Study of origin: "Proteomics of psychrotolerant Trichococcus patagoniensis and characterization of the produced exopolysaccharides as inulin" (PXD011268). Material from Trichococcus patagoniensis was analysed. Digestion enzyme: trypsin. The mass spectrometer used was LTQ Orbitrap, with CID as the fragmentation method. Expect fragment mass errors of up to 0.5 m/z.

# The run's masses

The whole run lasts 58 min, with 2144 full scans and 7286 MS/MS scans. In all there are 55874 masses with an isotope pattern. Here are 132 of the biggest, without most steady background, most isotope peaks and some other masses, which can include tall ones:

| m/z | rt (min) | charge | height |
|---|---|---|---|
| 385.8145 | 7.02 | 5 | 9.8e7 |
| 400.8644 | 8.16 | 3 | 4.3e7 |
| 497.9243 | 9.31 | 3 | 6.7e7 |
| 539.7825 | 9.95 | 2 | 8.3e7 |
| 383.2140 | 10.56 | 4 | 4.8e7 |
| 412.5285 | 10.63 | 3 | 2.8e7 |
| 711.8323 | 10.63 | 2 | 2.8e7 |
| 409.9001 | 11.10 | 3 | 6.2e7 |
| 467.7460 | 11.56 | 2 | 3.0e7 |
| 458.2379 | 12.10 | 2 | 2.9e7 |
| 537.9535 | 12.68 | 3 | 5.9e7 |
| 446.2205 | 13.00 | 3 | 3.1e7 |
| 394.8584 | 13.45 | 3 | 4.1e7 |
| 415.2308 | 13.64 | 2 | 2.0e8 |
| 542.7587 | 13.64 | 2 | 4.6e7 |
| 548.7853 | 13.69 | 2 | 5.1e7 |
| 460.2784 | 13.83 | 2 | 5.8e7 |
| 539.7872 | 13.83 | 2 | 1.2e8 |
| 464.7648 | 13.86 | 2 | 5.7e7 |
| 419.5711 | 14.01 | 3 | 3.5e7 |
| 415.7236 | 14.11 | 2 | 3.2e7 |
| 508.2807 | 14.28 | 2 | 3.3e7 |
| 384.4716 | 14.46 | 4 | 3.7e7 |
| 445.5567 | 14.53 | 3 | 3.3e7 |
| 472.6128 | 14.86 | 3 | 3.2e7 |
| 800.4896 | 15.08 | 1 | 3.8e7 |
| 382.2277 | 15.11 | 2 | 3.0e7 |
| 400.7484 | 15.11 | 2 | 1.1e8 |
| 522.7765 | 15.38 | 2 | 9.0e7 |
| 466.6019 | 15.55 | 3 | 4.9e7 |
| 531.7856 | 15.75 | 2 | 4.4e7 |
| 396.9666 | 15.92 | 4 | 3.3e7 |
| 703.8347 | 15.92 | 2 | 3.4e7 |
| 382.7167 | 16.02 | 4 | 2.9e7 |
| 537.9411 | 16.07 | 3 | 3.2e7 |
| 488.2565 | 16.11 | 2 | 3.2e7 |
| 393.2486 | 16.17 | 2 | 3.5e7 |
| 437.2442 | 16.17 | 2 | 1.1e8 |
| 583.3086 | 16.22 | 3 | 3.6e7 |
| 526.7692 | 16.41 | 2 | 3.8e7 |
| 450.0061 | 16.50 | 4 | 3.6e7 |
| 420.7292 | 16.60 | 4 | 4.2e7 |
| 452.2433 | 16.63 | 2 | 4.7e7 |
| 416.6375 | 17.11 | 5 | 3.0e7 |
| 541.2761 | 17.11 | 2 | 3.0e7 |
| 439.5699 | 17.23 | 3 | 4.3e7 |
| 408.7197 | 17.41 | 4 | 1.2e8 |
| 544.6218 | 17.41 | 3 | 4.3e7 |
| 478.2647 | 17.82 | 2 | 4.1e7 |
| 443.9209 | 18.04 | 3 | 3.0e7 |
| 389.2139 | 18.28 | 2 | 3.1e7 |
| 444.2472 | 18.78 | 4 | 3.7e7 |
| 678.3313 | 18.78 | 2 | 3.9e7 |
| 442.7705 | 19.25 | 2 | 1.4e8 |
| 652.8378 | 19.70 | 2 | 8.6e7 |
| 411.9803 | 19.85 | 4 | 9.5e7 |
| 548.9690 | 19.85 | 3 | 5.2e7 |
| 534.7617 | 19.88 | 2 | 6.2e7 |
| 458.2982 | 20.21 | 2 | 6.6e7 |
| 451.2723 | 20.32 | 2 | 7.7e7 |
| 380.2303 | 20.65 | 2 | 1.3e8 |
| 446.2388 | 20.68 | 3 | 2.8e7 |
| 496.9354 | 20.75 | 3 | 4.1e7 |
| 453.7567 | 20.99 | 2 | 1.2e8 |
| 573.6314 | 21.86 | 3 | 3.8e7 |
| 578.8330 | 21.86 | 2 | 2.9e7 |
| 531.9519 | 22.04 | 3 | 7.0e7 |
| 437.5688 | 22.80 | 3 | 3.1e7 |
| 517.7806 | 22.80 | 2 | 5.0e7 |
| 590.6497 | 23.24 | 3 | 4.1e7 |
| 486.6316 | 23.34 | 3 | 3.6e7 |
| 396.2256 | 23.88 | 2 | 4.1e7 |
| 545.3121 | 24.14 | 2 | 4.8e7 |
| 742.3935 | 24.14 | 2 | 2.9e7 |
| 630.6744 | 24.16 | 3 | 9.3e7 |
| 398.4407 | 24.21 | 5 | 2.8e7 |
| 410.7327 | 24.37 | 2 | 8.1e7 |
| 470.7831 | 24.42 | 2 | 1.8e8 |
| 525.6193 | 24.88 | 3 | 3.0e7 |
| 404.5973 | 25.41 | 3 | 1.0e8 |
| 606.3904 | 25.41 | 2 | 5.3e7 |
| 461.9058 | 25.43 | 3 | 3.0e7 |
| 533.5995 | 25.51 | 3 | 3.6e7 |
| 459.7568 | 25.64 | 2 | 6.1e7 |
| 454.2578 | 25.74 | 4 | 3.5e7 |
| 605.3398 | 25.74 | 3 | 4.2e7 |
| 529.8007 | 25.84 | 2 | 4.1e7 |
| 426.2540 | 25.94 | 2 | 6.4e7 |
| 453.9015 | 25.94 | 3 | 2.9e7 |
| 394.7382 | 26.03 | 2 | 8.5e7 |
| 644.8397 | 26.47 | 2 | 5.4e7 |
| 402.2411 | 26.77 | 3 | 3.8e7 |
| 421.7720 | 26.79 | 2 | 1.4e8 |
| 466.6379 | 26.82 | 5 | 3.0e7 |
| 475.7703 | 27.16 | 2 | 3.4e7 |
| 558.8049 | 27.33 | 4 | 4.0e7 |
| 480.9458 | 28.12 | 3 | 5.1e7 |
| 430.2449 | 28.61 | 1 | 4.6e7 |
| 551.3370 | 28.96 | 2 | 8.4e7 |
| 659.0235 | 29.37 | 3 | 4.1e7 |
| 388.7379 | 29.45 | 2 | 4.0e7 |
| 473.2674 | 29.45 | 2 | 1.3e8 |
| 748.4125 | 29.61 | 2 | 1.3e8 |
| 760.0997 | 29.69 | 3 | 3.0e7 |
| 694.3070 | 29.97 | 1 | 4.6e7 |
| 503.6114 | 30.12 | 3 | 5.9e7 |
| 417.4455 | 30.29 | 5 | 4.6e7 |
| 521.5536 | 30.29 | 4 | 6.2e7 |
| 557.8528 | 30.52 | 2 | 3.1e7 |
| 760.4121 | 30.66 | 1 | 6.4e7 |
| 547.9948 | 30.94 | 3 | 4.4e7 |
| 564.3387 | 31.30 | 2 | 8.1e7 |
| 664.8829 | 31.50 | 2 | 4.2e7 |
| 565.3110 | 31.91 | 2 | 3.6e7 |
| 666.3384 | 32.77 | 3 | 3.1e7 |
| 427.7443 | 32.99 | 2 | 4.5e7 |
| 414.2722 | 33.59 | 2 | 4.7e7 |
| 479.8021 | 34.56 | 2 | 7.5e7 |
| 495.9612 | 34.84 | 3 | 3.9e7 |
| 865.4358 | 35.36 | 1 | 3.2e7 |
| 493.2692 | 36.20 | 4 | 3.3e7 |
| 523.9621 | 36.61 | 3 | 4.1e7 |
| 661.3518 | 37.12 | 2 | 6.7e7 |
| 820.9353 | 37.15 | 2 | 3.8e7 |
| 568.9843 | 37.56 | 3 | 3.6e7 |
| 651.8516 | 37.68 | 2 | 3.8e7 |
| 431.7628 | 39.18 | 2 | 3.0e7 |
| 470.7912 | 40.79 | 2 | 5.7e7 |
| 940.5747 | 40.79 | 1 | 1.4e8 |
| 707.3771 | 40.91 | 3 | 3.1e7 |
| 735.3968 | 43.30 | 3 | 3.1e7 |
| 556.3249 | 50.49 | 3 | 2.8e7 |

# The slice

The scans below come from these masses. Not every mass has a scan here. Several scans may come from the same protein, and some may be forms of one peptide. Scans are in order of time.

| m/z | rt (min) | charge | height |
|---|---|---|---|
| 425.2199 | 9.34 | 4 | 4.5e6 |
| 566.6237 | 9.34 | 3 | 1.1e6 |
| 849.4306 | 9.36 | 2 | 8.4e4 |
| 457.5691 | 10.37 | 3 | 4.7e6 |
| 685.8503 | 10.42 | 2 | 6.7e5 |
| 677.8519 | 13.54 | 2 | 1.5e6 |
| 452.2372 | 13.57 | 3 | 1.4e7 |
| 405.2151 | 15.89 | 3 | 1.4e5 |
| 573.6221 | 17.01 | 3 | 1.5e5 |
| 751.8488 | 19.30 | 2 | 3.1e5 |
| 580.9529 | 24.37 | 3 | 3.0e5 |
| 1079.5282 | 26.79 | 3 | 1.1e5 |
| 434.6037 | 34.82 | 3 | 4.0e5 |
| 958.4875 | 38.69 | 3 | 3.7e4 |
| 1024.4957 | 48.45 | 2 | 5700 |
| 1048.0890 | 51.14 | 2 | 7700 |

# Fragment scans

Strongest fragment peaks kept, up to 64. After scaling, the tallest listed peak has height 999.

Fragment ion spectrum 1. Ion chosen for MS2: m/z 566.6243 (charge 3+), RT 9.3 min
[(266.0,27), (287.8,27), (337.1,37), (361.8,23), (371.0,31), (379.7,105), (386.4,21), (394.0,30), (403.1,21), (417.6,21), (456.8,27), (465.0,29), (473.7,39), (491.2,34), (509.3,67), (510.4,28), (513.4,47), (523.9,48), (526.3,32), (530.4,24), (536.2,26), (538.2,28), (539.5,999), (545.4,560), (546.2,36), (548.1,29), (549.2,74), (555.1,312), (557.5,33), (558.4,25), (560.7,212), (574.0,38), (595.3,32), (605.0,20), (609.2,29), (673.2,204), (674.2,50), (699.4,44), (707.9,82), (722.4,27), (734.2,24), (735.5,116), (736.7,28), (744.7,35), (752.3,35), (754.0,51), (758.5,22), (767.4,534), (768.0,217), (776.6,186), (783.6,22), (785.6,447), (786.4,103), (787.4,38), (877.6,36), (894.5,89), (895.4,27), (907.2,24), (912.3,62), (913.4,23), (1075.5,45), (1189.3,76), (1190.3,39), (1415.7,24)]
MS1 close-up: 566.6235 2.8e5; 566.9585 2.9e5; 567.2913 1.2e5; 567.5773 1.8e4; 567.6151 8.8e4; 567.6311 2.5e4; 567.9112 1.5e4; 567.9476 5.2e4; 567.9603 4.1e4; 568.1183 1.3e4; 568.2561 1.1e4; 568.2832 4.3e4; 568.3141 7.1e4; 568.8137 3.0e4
Proposed sequence: NGRVM(+15.99)VIC(+57.02)ENPKHK
Match probability: 99%
Source protein: Large ribosomal subunit protein bL36 (rpmJ, A0A2T5IP80)
Fragment assignments: y4 at 509.3; y6 at 752.3; y7 at 912.3; y7 2+ at 456.8; y8 2+ at 513.4; b6 at 673.2; b8 2+ at 473.7; b9 at 1075.5; b9 2+ at 538.2; b10 2+ at 595.3; b12 2+ at 707.9; b13 2+ at 776.6; y6-NH3 at 735.5; y7-H2O at 894.5; b13-H2O 2+ at 767.4; p-H2O 3+ at 560.7; y4 M+1 at 510.4; b6 M+1 at 674.2; y6-NH3 M+1 at 736.7; y7 M+1 at 913.4

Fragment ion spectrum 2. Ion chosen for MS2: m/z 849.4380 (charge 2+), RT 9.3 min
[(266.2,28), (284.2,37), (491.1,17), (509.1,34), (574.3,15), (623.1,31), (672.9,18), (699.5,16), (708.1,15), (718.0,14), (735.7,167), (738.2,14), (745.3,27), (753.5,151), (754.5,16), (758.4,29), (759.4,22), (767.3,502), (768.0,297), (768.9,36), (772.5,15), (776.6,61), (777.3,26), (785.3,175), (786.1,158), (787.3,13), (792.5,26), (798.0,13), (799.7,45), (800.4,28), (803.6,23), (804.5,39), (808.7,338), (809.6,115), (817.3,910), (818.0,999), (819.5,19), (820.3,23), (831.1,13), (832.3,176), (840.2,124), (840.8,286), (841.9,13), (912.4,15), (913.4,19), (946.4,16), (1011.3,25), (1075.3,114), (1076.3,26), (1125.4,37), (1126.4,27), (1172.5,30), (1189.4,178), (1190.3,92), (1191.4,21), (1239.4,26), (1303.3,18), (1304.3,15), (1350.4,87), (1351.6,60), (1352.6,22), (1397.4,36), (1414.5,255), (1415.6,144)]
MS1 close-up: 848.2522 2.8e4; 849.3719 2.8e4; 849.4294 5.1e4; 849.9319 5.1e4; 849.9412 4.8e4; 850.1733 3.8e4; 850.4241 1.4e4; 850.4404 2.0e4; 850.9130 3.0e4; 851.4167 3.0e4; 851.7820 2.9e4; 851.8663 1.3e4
Proposed sequence: NGRVM(+15.99)VIC(+57.02)ENPKHK
Match probability: 99%
Source protein: Large ribosomal subunit protein bL36 (rpmJ, A0A2T5IP80)
Fragment assignments: y2 at 284.2; y4 at 509.1; y5 at 623.1; y13 2+ at 792.5; b9 at 1075.3; b10 at 1189.4; b12 at 1414.5; b10-NH3 at 1172.5; b12-NH3 at 1397.4; b13-H2O 2+ at 767.3; p-H2O 2+ at 840.2; b9 M+1 at 1076.3; b10 M+1 at 1190.3; b12 M+1 at 1415.6

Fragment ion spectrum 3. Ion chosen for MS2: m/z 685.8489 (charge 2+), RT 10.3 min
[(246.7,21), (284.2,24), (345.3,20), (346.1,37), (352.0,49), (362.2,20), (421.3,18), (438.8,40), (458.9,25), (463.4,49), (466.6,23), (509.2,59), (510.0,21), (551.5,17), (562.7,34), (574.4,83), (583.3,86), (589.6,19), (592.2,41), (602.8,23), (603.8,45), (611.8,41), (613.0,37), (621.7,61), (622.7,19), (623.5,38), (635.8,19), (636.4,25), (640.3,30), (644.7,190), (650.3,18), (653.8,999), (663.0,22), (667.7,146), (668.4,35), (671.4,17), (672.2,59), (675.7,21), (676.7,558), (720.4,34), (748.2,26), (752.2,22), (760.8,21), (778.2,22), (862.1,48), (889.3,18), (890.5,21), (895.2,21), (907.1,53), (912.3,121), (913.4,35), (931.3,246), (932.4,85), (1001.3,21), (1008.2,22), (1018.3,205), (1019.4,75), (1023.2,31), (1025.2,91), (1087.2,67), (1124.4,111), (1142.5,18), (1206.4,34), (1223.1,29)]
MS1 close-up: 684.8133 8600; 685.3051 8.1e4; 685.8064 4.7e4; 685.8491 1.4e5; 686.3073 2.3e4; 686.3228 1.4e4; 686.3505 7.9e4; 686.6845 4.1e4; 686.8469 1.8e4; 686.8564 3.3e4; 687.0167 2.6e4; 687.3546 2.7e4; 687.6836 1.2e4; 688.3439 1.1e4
Against scan 1, the neutral mass is about 327.17 Da lighter. The peaks in common include that scan's y4, y6 and y7. Shifted by that mass: scan 1's b6 to 346.1 (b3 here), b9 to 748.2 (b6 here).
Proposed sequence: VM(+15.99)VIC(+57.02)ENPKHK
Match probability: 99%
Source protein: Large ribosomal subunit protein bL36 (rpmJ, A0A2T5IP80)
Fragment assignments: y4 at 509.2; y6 at 752.2; y7 at 912.3; y8 at 1025.2; y9 at 1124.4; y9 2+ at 562.7; b3 at 346.1; b6 at 748.2; b7 at 862.1; y7-NH3 at 895.2; y8-NH3 at 1008.2; b10-H2O at 1206.4; a8 at 931.3; p-H2O 2+ at 676.7; y7 M+1 at 913.4

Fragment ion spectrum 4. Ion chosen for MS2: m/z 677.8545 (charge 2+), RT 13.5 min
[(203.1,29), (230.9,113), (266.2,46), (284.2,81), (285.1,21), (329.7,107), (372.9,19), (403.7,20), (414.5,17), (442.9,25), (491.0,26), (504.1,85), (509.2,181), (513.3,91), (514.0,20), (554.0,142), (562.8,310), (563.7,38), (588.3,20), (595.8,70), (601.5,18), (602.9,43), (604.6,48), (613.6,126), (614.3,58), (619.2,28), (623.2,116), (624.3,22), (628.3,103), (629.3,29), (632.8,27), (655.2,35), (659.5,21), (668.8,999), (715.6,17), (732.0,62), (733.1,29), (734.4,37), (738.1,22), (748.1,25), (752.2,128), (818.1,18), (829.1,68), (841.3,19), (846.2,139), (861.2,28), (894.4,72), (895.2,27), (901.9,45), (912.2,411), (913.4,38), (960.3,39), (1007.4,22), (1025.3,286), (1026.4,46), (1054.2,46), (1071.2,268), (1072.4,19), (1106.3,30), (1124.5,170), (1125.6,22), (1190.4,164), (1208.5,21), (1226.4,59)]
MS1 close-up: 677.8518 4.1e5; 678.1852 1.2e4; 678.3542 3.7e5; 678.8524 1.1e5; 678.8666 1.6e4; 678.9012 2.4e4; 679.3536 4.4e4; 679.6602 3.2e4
Relative to scan 3, the neutral mass is about 15.99 Da lighter. Shared peaks include scan 3's y4, y6, y7, y8, y9 and y9 2+. Moved by the same mass: scan 3's b6 to 732.0, b7 to 846.2.
Proposed sequence: VMVIC(+57.02)ENPKHK
Match probability: 99%
Source protein: Large ribosomal subunit protein bL36 (rpmJ, A0A2T5IP80)
Fragment assignments: y2 at 284.2; y4 at 509.2; y5 at 623.2; y6 at 752.2; y7 at 912.2; y8 at 1025.3; y8 2+ at 513.3; y9 at 1124.5; y9 2+ at 562.8; y10 2+ at 628.3; b2 at 230.9; b4 at 442.9; b5 at 602.9; b6 at 732.0; b7 at 846.2; b9 at 1071.2; b10 at 1208.5; y7-H2O at 894.4; y8-H2O at 1007.4; y8-H2O 2+ at 504.1; y9-H2O at 1106.3; b7-NH3 at 829.1; b9-NH3 at 1054.2; b10-H2O at 1190.4; a2 at 203.1; p-H2O 2+ at 668.8; y5 M+1 at 624.3; b6 M+1 at 733.1; y7 M+1 at 913.4; y8 M+1 at 1026.4; b9 M+1 at 1072.4; y9 M+1 at 1125.6

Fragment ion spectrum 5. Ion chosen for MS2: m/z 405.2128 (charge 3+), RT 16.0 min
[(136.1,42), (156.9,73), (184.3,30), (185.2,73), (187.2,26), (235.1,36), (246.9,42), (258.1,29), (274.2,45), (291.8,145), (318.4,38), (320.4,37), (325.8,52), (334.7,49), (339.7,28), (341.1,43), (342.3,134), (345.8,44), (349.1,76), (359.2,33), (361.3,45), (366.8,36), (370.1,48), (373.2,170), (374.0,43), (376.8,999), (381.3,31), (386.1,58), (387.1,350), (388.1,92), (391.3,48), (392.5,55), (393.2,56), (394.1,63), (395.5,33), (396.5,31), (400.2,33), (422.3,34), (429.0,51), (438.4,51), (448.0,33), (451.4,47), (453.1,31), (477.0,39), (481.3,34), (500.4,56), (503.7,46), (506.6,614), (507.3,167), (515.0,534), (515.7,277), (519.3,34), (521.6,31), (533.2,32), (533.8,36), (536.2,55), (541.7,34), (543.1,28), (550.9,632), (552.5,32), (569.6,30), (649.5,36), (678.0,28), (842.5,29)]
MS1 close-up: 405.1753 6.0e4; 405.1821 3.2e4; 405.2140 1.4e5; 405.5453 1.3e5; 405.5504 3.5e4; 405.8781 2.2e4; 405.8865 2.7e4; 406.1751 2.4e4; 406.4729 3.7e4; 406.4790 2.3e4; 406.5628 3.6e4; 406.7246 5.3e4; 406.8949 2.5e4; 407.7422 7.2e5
Proposed sequence: LAQHDLYPEK
Match probability: 99%
Source protein: NADPH-dependent 7-cyano-7-deazaguanine reductase (queF, A0A2T5IBA1)
Fragment assignments: y3 at 373.2; y5 at 649.5; y8 2+ at 515.0; y9 2+ at 550.9; b2 at 185.2; imm. Y at 136.1; y3 M+1 at 374.0

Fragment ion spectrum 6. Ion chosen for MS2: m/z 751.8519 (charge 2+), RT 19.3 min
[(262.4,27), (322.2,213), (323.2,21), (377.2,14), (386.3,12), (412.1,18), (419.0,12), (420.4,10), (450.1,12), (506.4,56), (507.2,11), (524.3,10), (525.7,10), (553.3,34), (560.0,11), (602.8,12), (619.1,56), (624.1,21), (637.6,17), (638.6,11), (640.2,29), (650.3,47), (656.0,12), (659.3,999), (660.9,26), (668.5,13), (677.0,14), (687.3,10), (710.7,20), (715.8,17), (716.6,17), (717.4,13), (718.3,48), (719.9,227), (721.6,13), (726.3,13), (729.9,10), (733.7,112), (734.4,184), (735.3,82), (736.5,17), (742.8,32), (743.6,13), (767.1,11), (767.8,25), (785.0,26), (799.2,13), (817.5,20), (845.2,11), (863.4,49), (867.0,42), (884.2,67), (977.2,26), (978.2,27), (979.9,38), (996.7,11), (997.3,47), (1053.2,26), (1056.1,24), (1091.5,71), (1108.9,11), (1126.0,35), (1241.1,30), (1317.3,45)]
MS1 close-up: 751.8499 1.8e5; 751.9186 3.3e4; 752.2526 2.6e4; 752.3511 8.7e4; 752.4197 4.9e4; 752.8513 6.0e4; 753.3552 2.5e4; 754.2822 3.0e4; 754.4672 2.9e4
Proposed sequence: ANPENC(+57.02)VVIEDSR
Match probability: 99%
Source protein: HAD superfamily hydrolase (TIGR01509 family)/HAD superfamily hydrolase (TIGR01549 family) (C8U37_13210, A0A2T5I8A0)
Fragment assignments: y5 at 619.1; y6 at 718.3; y8 at 977.2; y9 at 1091.5; y11 at 1317.3; y11 2+ at 659.3; b7 at 785.0; b8 at 884.2; b9 at 997.3; p-H2O 2+ at 742.8

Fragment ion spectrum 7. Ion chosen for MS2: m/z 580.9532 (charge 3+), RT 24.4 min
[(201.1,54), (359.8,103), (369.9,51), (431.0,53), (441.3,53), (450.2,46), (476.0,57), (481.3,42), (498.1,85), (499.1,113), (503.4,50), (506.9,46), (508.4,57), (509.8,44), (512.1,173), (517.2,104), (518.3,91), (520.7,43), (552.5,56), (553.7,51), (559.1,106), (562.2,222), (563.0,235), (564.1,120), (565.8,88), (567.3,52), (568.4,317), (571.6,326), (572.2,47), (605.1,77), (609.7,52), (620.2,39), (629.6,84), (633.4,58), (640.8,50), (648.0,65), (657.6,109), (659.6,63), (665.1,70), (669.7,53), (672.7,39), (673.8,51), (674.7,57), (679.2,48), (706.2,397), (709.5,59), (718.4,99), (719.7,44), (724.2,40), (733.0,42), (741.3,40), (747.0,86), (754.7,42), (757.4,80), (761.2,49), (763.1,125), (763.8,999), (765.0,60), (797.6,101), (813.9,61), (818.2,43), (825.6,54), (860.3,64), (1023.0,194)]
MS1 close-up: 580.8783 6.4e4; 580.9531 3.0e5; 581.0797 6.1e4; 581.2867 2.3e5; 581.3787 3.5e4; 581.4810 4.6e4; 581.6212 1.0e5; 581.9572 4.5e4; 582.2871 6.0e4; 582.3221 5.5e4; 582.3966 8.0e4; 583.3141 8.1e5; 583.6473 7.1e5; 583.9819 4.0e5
Proposed sequence: DVDPHAAPGYIETVEK
Match probability: 99%
Source protein: 2,3-bisphosphoglycerate-independent phosphoglycerate mutase (gpmI, A0A2T5IN72)
Fragment assignments: y5 at 605.1; y6 at 718.4; y6 2+ at 359.8; y12 2+ at 657.6; y14 2+ at 763.8; b9 at 860.3; b10 2+ at 512.1; b11 2+ at 568.4; b12 2+ at 633.4; b15 2+ at 797.6; b7 or y13 2+ at 706.2

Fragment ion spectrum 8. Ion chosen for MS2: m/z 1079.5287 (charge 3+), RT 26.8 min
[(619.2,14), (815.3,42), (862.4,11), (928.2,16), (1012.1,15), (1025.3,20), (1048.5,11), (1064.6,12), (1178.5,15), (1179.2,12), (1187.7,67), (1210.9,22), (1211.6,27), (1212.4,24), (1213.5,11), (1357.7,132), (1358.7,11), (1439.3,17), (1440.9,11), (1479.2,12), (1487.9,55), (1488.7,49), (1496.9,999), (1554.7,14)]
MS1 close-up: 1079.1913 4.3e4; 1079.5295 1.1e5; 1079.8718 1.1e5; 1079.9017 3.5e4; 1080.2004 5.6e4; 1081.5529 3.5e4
Proposed sequence: TAGRNEADLNGITQLGNQQTKYPQDYDPK with an M+1 precursor
Match probability: 65%
Competing matches: TAGRNEADLN(+0.98)GITQLGNQQTKYPQDYDPK, 20%
A deamidated peptide is hard to tell from a heavier isotope of the unmodified one.
Source protein: NADPH-dependent 7-cyano-7-deazaguanine reductase (queF, A0A2T5IBA1), if the peptide is right
Fragment assignments for the leading candidate: y21 2+ at 1211.6; b8 at 815.3; b15 at 1554.7; b22 2+ at 1187.7; b25 2+ at 1357.7; b27 2+ at 1496.9

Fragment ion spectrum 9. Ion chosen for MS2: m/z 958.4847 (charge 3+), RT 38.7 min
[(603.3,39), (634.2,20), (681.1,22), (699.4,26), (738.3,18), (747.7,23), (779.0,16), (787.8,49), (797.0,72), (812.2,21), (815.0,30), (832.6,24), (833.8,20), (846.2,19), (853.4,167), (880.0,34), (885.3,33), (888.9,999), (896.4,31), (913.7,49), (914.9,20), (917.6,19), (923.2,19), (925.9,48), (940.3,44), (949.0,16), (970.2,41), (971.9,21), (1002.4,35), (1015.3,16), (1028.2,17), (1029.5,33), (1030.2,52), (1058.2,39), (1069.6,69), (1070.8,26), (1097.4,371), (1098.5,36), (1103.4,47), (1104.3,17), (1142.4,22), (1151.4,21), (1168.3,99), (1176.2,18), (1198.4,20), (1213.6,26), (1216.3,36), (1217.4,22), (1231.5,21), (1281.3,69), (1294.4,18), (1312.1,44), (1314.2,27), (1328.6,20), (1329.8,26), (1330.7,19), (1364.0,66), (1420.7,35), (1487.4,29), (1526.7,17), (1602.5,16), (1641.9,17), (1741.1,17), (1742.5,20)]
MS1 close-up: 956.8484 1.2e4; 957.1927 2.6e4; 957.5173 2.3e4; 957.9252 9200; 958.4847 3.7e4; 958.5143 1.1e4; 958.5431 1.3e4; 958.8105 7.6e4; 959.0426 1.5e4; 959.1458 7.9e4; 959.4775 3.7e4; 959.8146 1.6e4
Proposed sequence: NNGGGHANHSLFWTVLAPNAGGEPTGAVK
Match probability: 90%
Source protein: Superoxide dismutase (C8U37_1074, A0A2T5ILD0)
Fragment assignments: y12 at 1097.4; y13 at 1168.3; y14 at 1281.3; b16 2+ at 853.4; b17 2+ at 888.9; b21 2+ at 1058.2; b28 2+ at 1364.0; y12 M+1 at 1098.5

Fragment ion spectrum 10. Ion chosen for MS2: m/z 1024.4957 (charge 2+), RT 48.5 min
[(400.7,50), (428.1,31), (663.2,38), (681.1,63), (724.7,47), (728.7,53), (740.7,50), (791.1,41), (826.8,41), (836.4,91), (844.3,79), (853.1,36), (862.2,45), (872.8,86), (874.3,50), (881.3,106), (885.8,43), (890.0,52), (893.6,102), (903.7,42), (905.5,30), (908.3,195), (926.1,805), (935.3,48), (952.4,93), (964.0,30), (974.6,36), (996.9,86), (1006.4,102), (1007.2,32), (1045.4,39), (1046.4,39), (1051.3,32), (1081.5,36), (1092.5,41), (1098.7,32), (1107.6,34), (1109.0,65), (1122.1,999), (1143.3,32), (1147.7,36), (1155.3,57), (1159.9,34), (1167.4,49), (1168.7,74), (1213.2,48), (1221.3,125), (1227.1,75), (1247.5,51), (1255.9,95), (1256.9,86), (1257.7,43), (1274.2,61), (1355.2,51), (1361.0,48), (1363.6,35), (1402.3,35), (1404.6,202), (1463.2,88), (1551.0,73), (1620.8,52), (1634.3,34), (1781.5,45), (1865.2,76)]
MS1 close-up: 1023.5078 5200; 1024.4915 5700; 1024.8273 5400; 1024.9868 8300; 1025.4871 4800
Proposed sequence: ELTIKELVPYAFTDM(+15.99)DM(+15.99)
Match probability: 99%
Source protein: Cytidine deaminase (C8U37_105107, A0A2T5IN27)
Fragment assignments: y6 at 791.1; y7 at 862.2; y9 at 1122.1; y10 at 1221.3; y12 at 1463.2; b8 at 926.1; b12 at 1404.6; b14 at 1620.8; b8-H2O at 908.3; b9-NH3 at 1006.4

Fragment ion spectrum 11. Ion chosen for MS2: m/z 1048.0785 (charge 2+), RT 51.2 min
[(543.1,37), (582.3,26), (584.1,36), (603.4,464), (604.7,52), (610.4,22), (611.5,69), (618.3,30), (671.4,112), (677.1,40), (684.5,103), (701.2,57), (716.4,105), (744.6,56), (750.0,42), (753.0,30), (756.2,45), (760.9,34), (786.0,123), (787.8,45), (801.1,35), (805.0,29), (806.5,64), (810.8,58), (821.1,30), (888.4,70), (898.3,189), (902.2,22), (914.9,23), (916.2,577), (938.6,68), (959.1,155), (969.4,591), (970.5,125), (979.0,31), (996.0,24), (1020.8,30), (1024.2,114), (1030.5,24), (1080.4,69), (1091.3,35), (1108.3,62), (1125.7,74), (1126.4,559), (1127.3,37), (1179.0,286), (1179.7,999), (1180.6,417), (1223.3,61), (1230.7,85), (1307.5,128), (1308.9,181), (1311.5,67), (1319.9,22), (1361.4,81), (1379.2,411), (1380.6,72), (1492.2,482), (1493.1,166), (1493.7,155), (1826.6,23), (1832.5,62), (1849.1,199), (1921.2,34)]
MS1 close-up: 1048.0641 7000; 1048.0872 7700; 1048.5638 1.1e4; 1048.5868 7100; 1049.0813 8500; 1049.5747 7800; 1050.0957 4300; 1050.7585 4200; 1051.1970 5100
Proposed sequence: LMEEDGLQPIPGVIPFIAR
Match probability: 90%
Source protein: HAD superfamily hydrolase (TIGR01509 family)/HAD superfamily hydrolase (TIGR01549 family) (C8U37_13210, A0A2T5I8A0)
Fragment assignments: y5 at 603.4; y6 at 716.4; y9 at 969.4; y11 at 1179.7; y12 at 1307.5; b5 at 618.3; b8 at 916.2; b10 at 1126.4; b11 at 1223.3; b8-H2O at 898.3; b10-H2O at 1108.3; b13-H2O at 1361.4; a8 at 888.4; y9 M+1 at 970.5; b10 M+1 at 1127.3; y11 M+1 at 1180.6

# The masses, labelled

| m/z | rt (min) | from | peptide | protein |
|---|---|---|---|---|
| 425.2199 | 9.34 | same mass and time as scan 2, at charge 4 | NGRVM(+15.99)VIC(+57.02)ENPKHK | rpmJ |
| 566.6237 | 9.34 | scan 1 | NGRVM(+15.99)VIC(+57.02)ENPKHK | rpmJ |
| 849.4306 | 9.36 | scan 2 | NGRVM(+15.99)VIC(+57.02)ENPKHK | rpmJ |
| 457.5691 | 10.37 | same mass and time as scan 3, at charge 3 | VM(+15.99)VIC(+57.02)ENPKHK | rpmJ |
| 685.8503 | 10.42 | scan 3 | VM(+15.99)VIC(+57.02)ENPKHK | rpmJ |
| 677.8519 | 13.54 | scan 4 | VMVIC(+57.02)ENPKHK | rpmJ |
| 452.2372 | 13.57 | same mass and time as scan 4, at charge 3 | VMVIC(+57.02)ENPKHK | rpmJ |
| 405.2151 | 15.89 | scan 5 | LAQHDLYPEK | queF |
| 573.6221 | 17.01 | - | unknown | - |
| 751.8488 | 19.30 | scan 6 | ANPENC(+57.02)VVIEDSR | HAD superfamily hydrolase (TIGR01509 family)/HAD superfamily hydrolase (TIGR01549 family) (A0A2T5I8A0) |
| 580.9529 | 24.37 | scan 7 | DVDPHAAPGYIETVEK | gpmI |
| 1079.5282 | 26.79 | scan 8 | TAGRNEADLNGITQLGNQQTKYPQDYDPK with an M+1 precursor (uncertain) | queF, if the peptide is right |
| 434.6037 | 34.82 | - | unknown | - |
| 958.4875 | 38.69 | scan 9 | NNGGGHANHSLFWTVLAPNAGGEPTGAVK | Superoxide dismutase (A0A2T5ILD0) |
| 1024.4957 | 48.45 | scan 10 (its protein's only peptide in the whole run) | ELTIKELVPYAFTDM(+15.99)DM(+15.99) | Cytidine deaminase (A0A2T5IN27) (rests on one peptide) |
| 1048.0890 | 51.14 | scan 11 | LMEEDGLQPIPGVIPFIAR | HAD superfamily hydrolase (TIGR01509 family)/HAD superfamily hydrolase (TIGR01549 family) (A0A2T5I8A0) |

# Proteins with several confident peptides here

- Scans 1, 2, 3 and 4: 2 peptides of Large ribosomal subunit protein bL36 (rpmJ, A0A2T5IP80). These scans cover residues 20-33 of its 37 residues.
- Scans 6 and 11: 2 peptides of HAD superfamily hydrolase (TIGR01509 family)/HAD superfamily hydrolase (TIGR01549 family) (C8U37_13210, A0A2T5I8A0). These scans cover residues 79-97 and 157-169 of its 218 residues.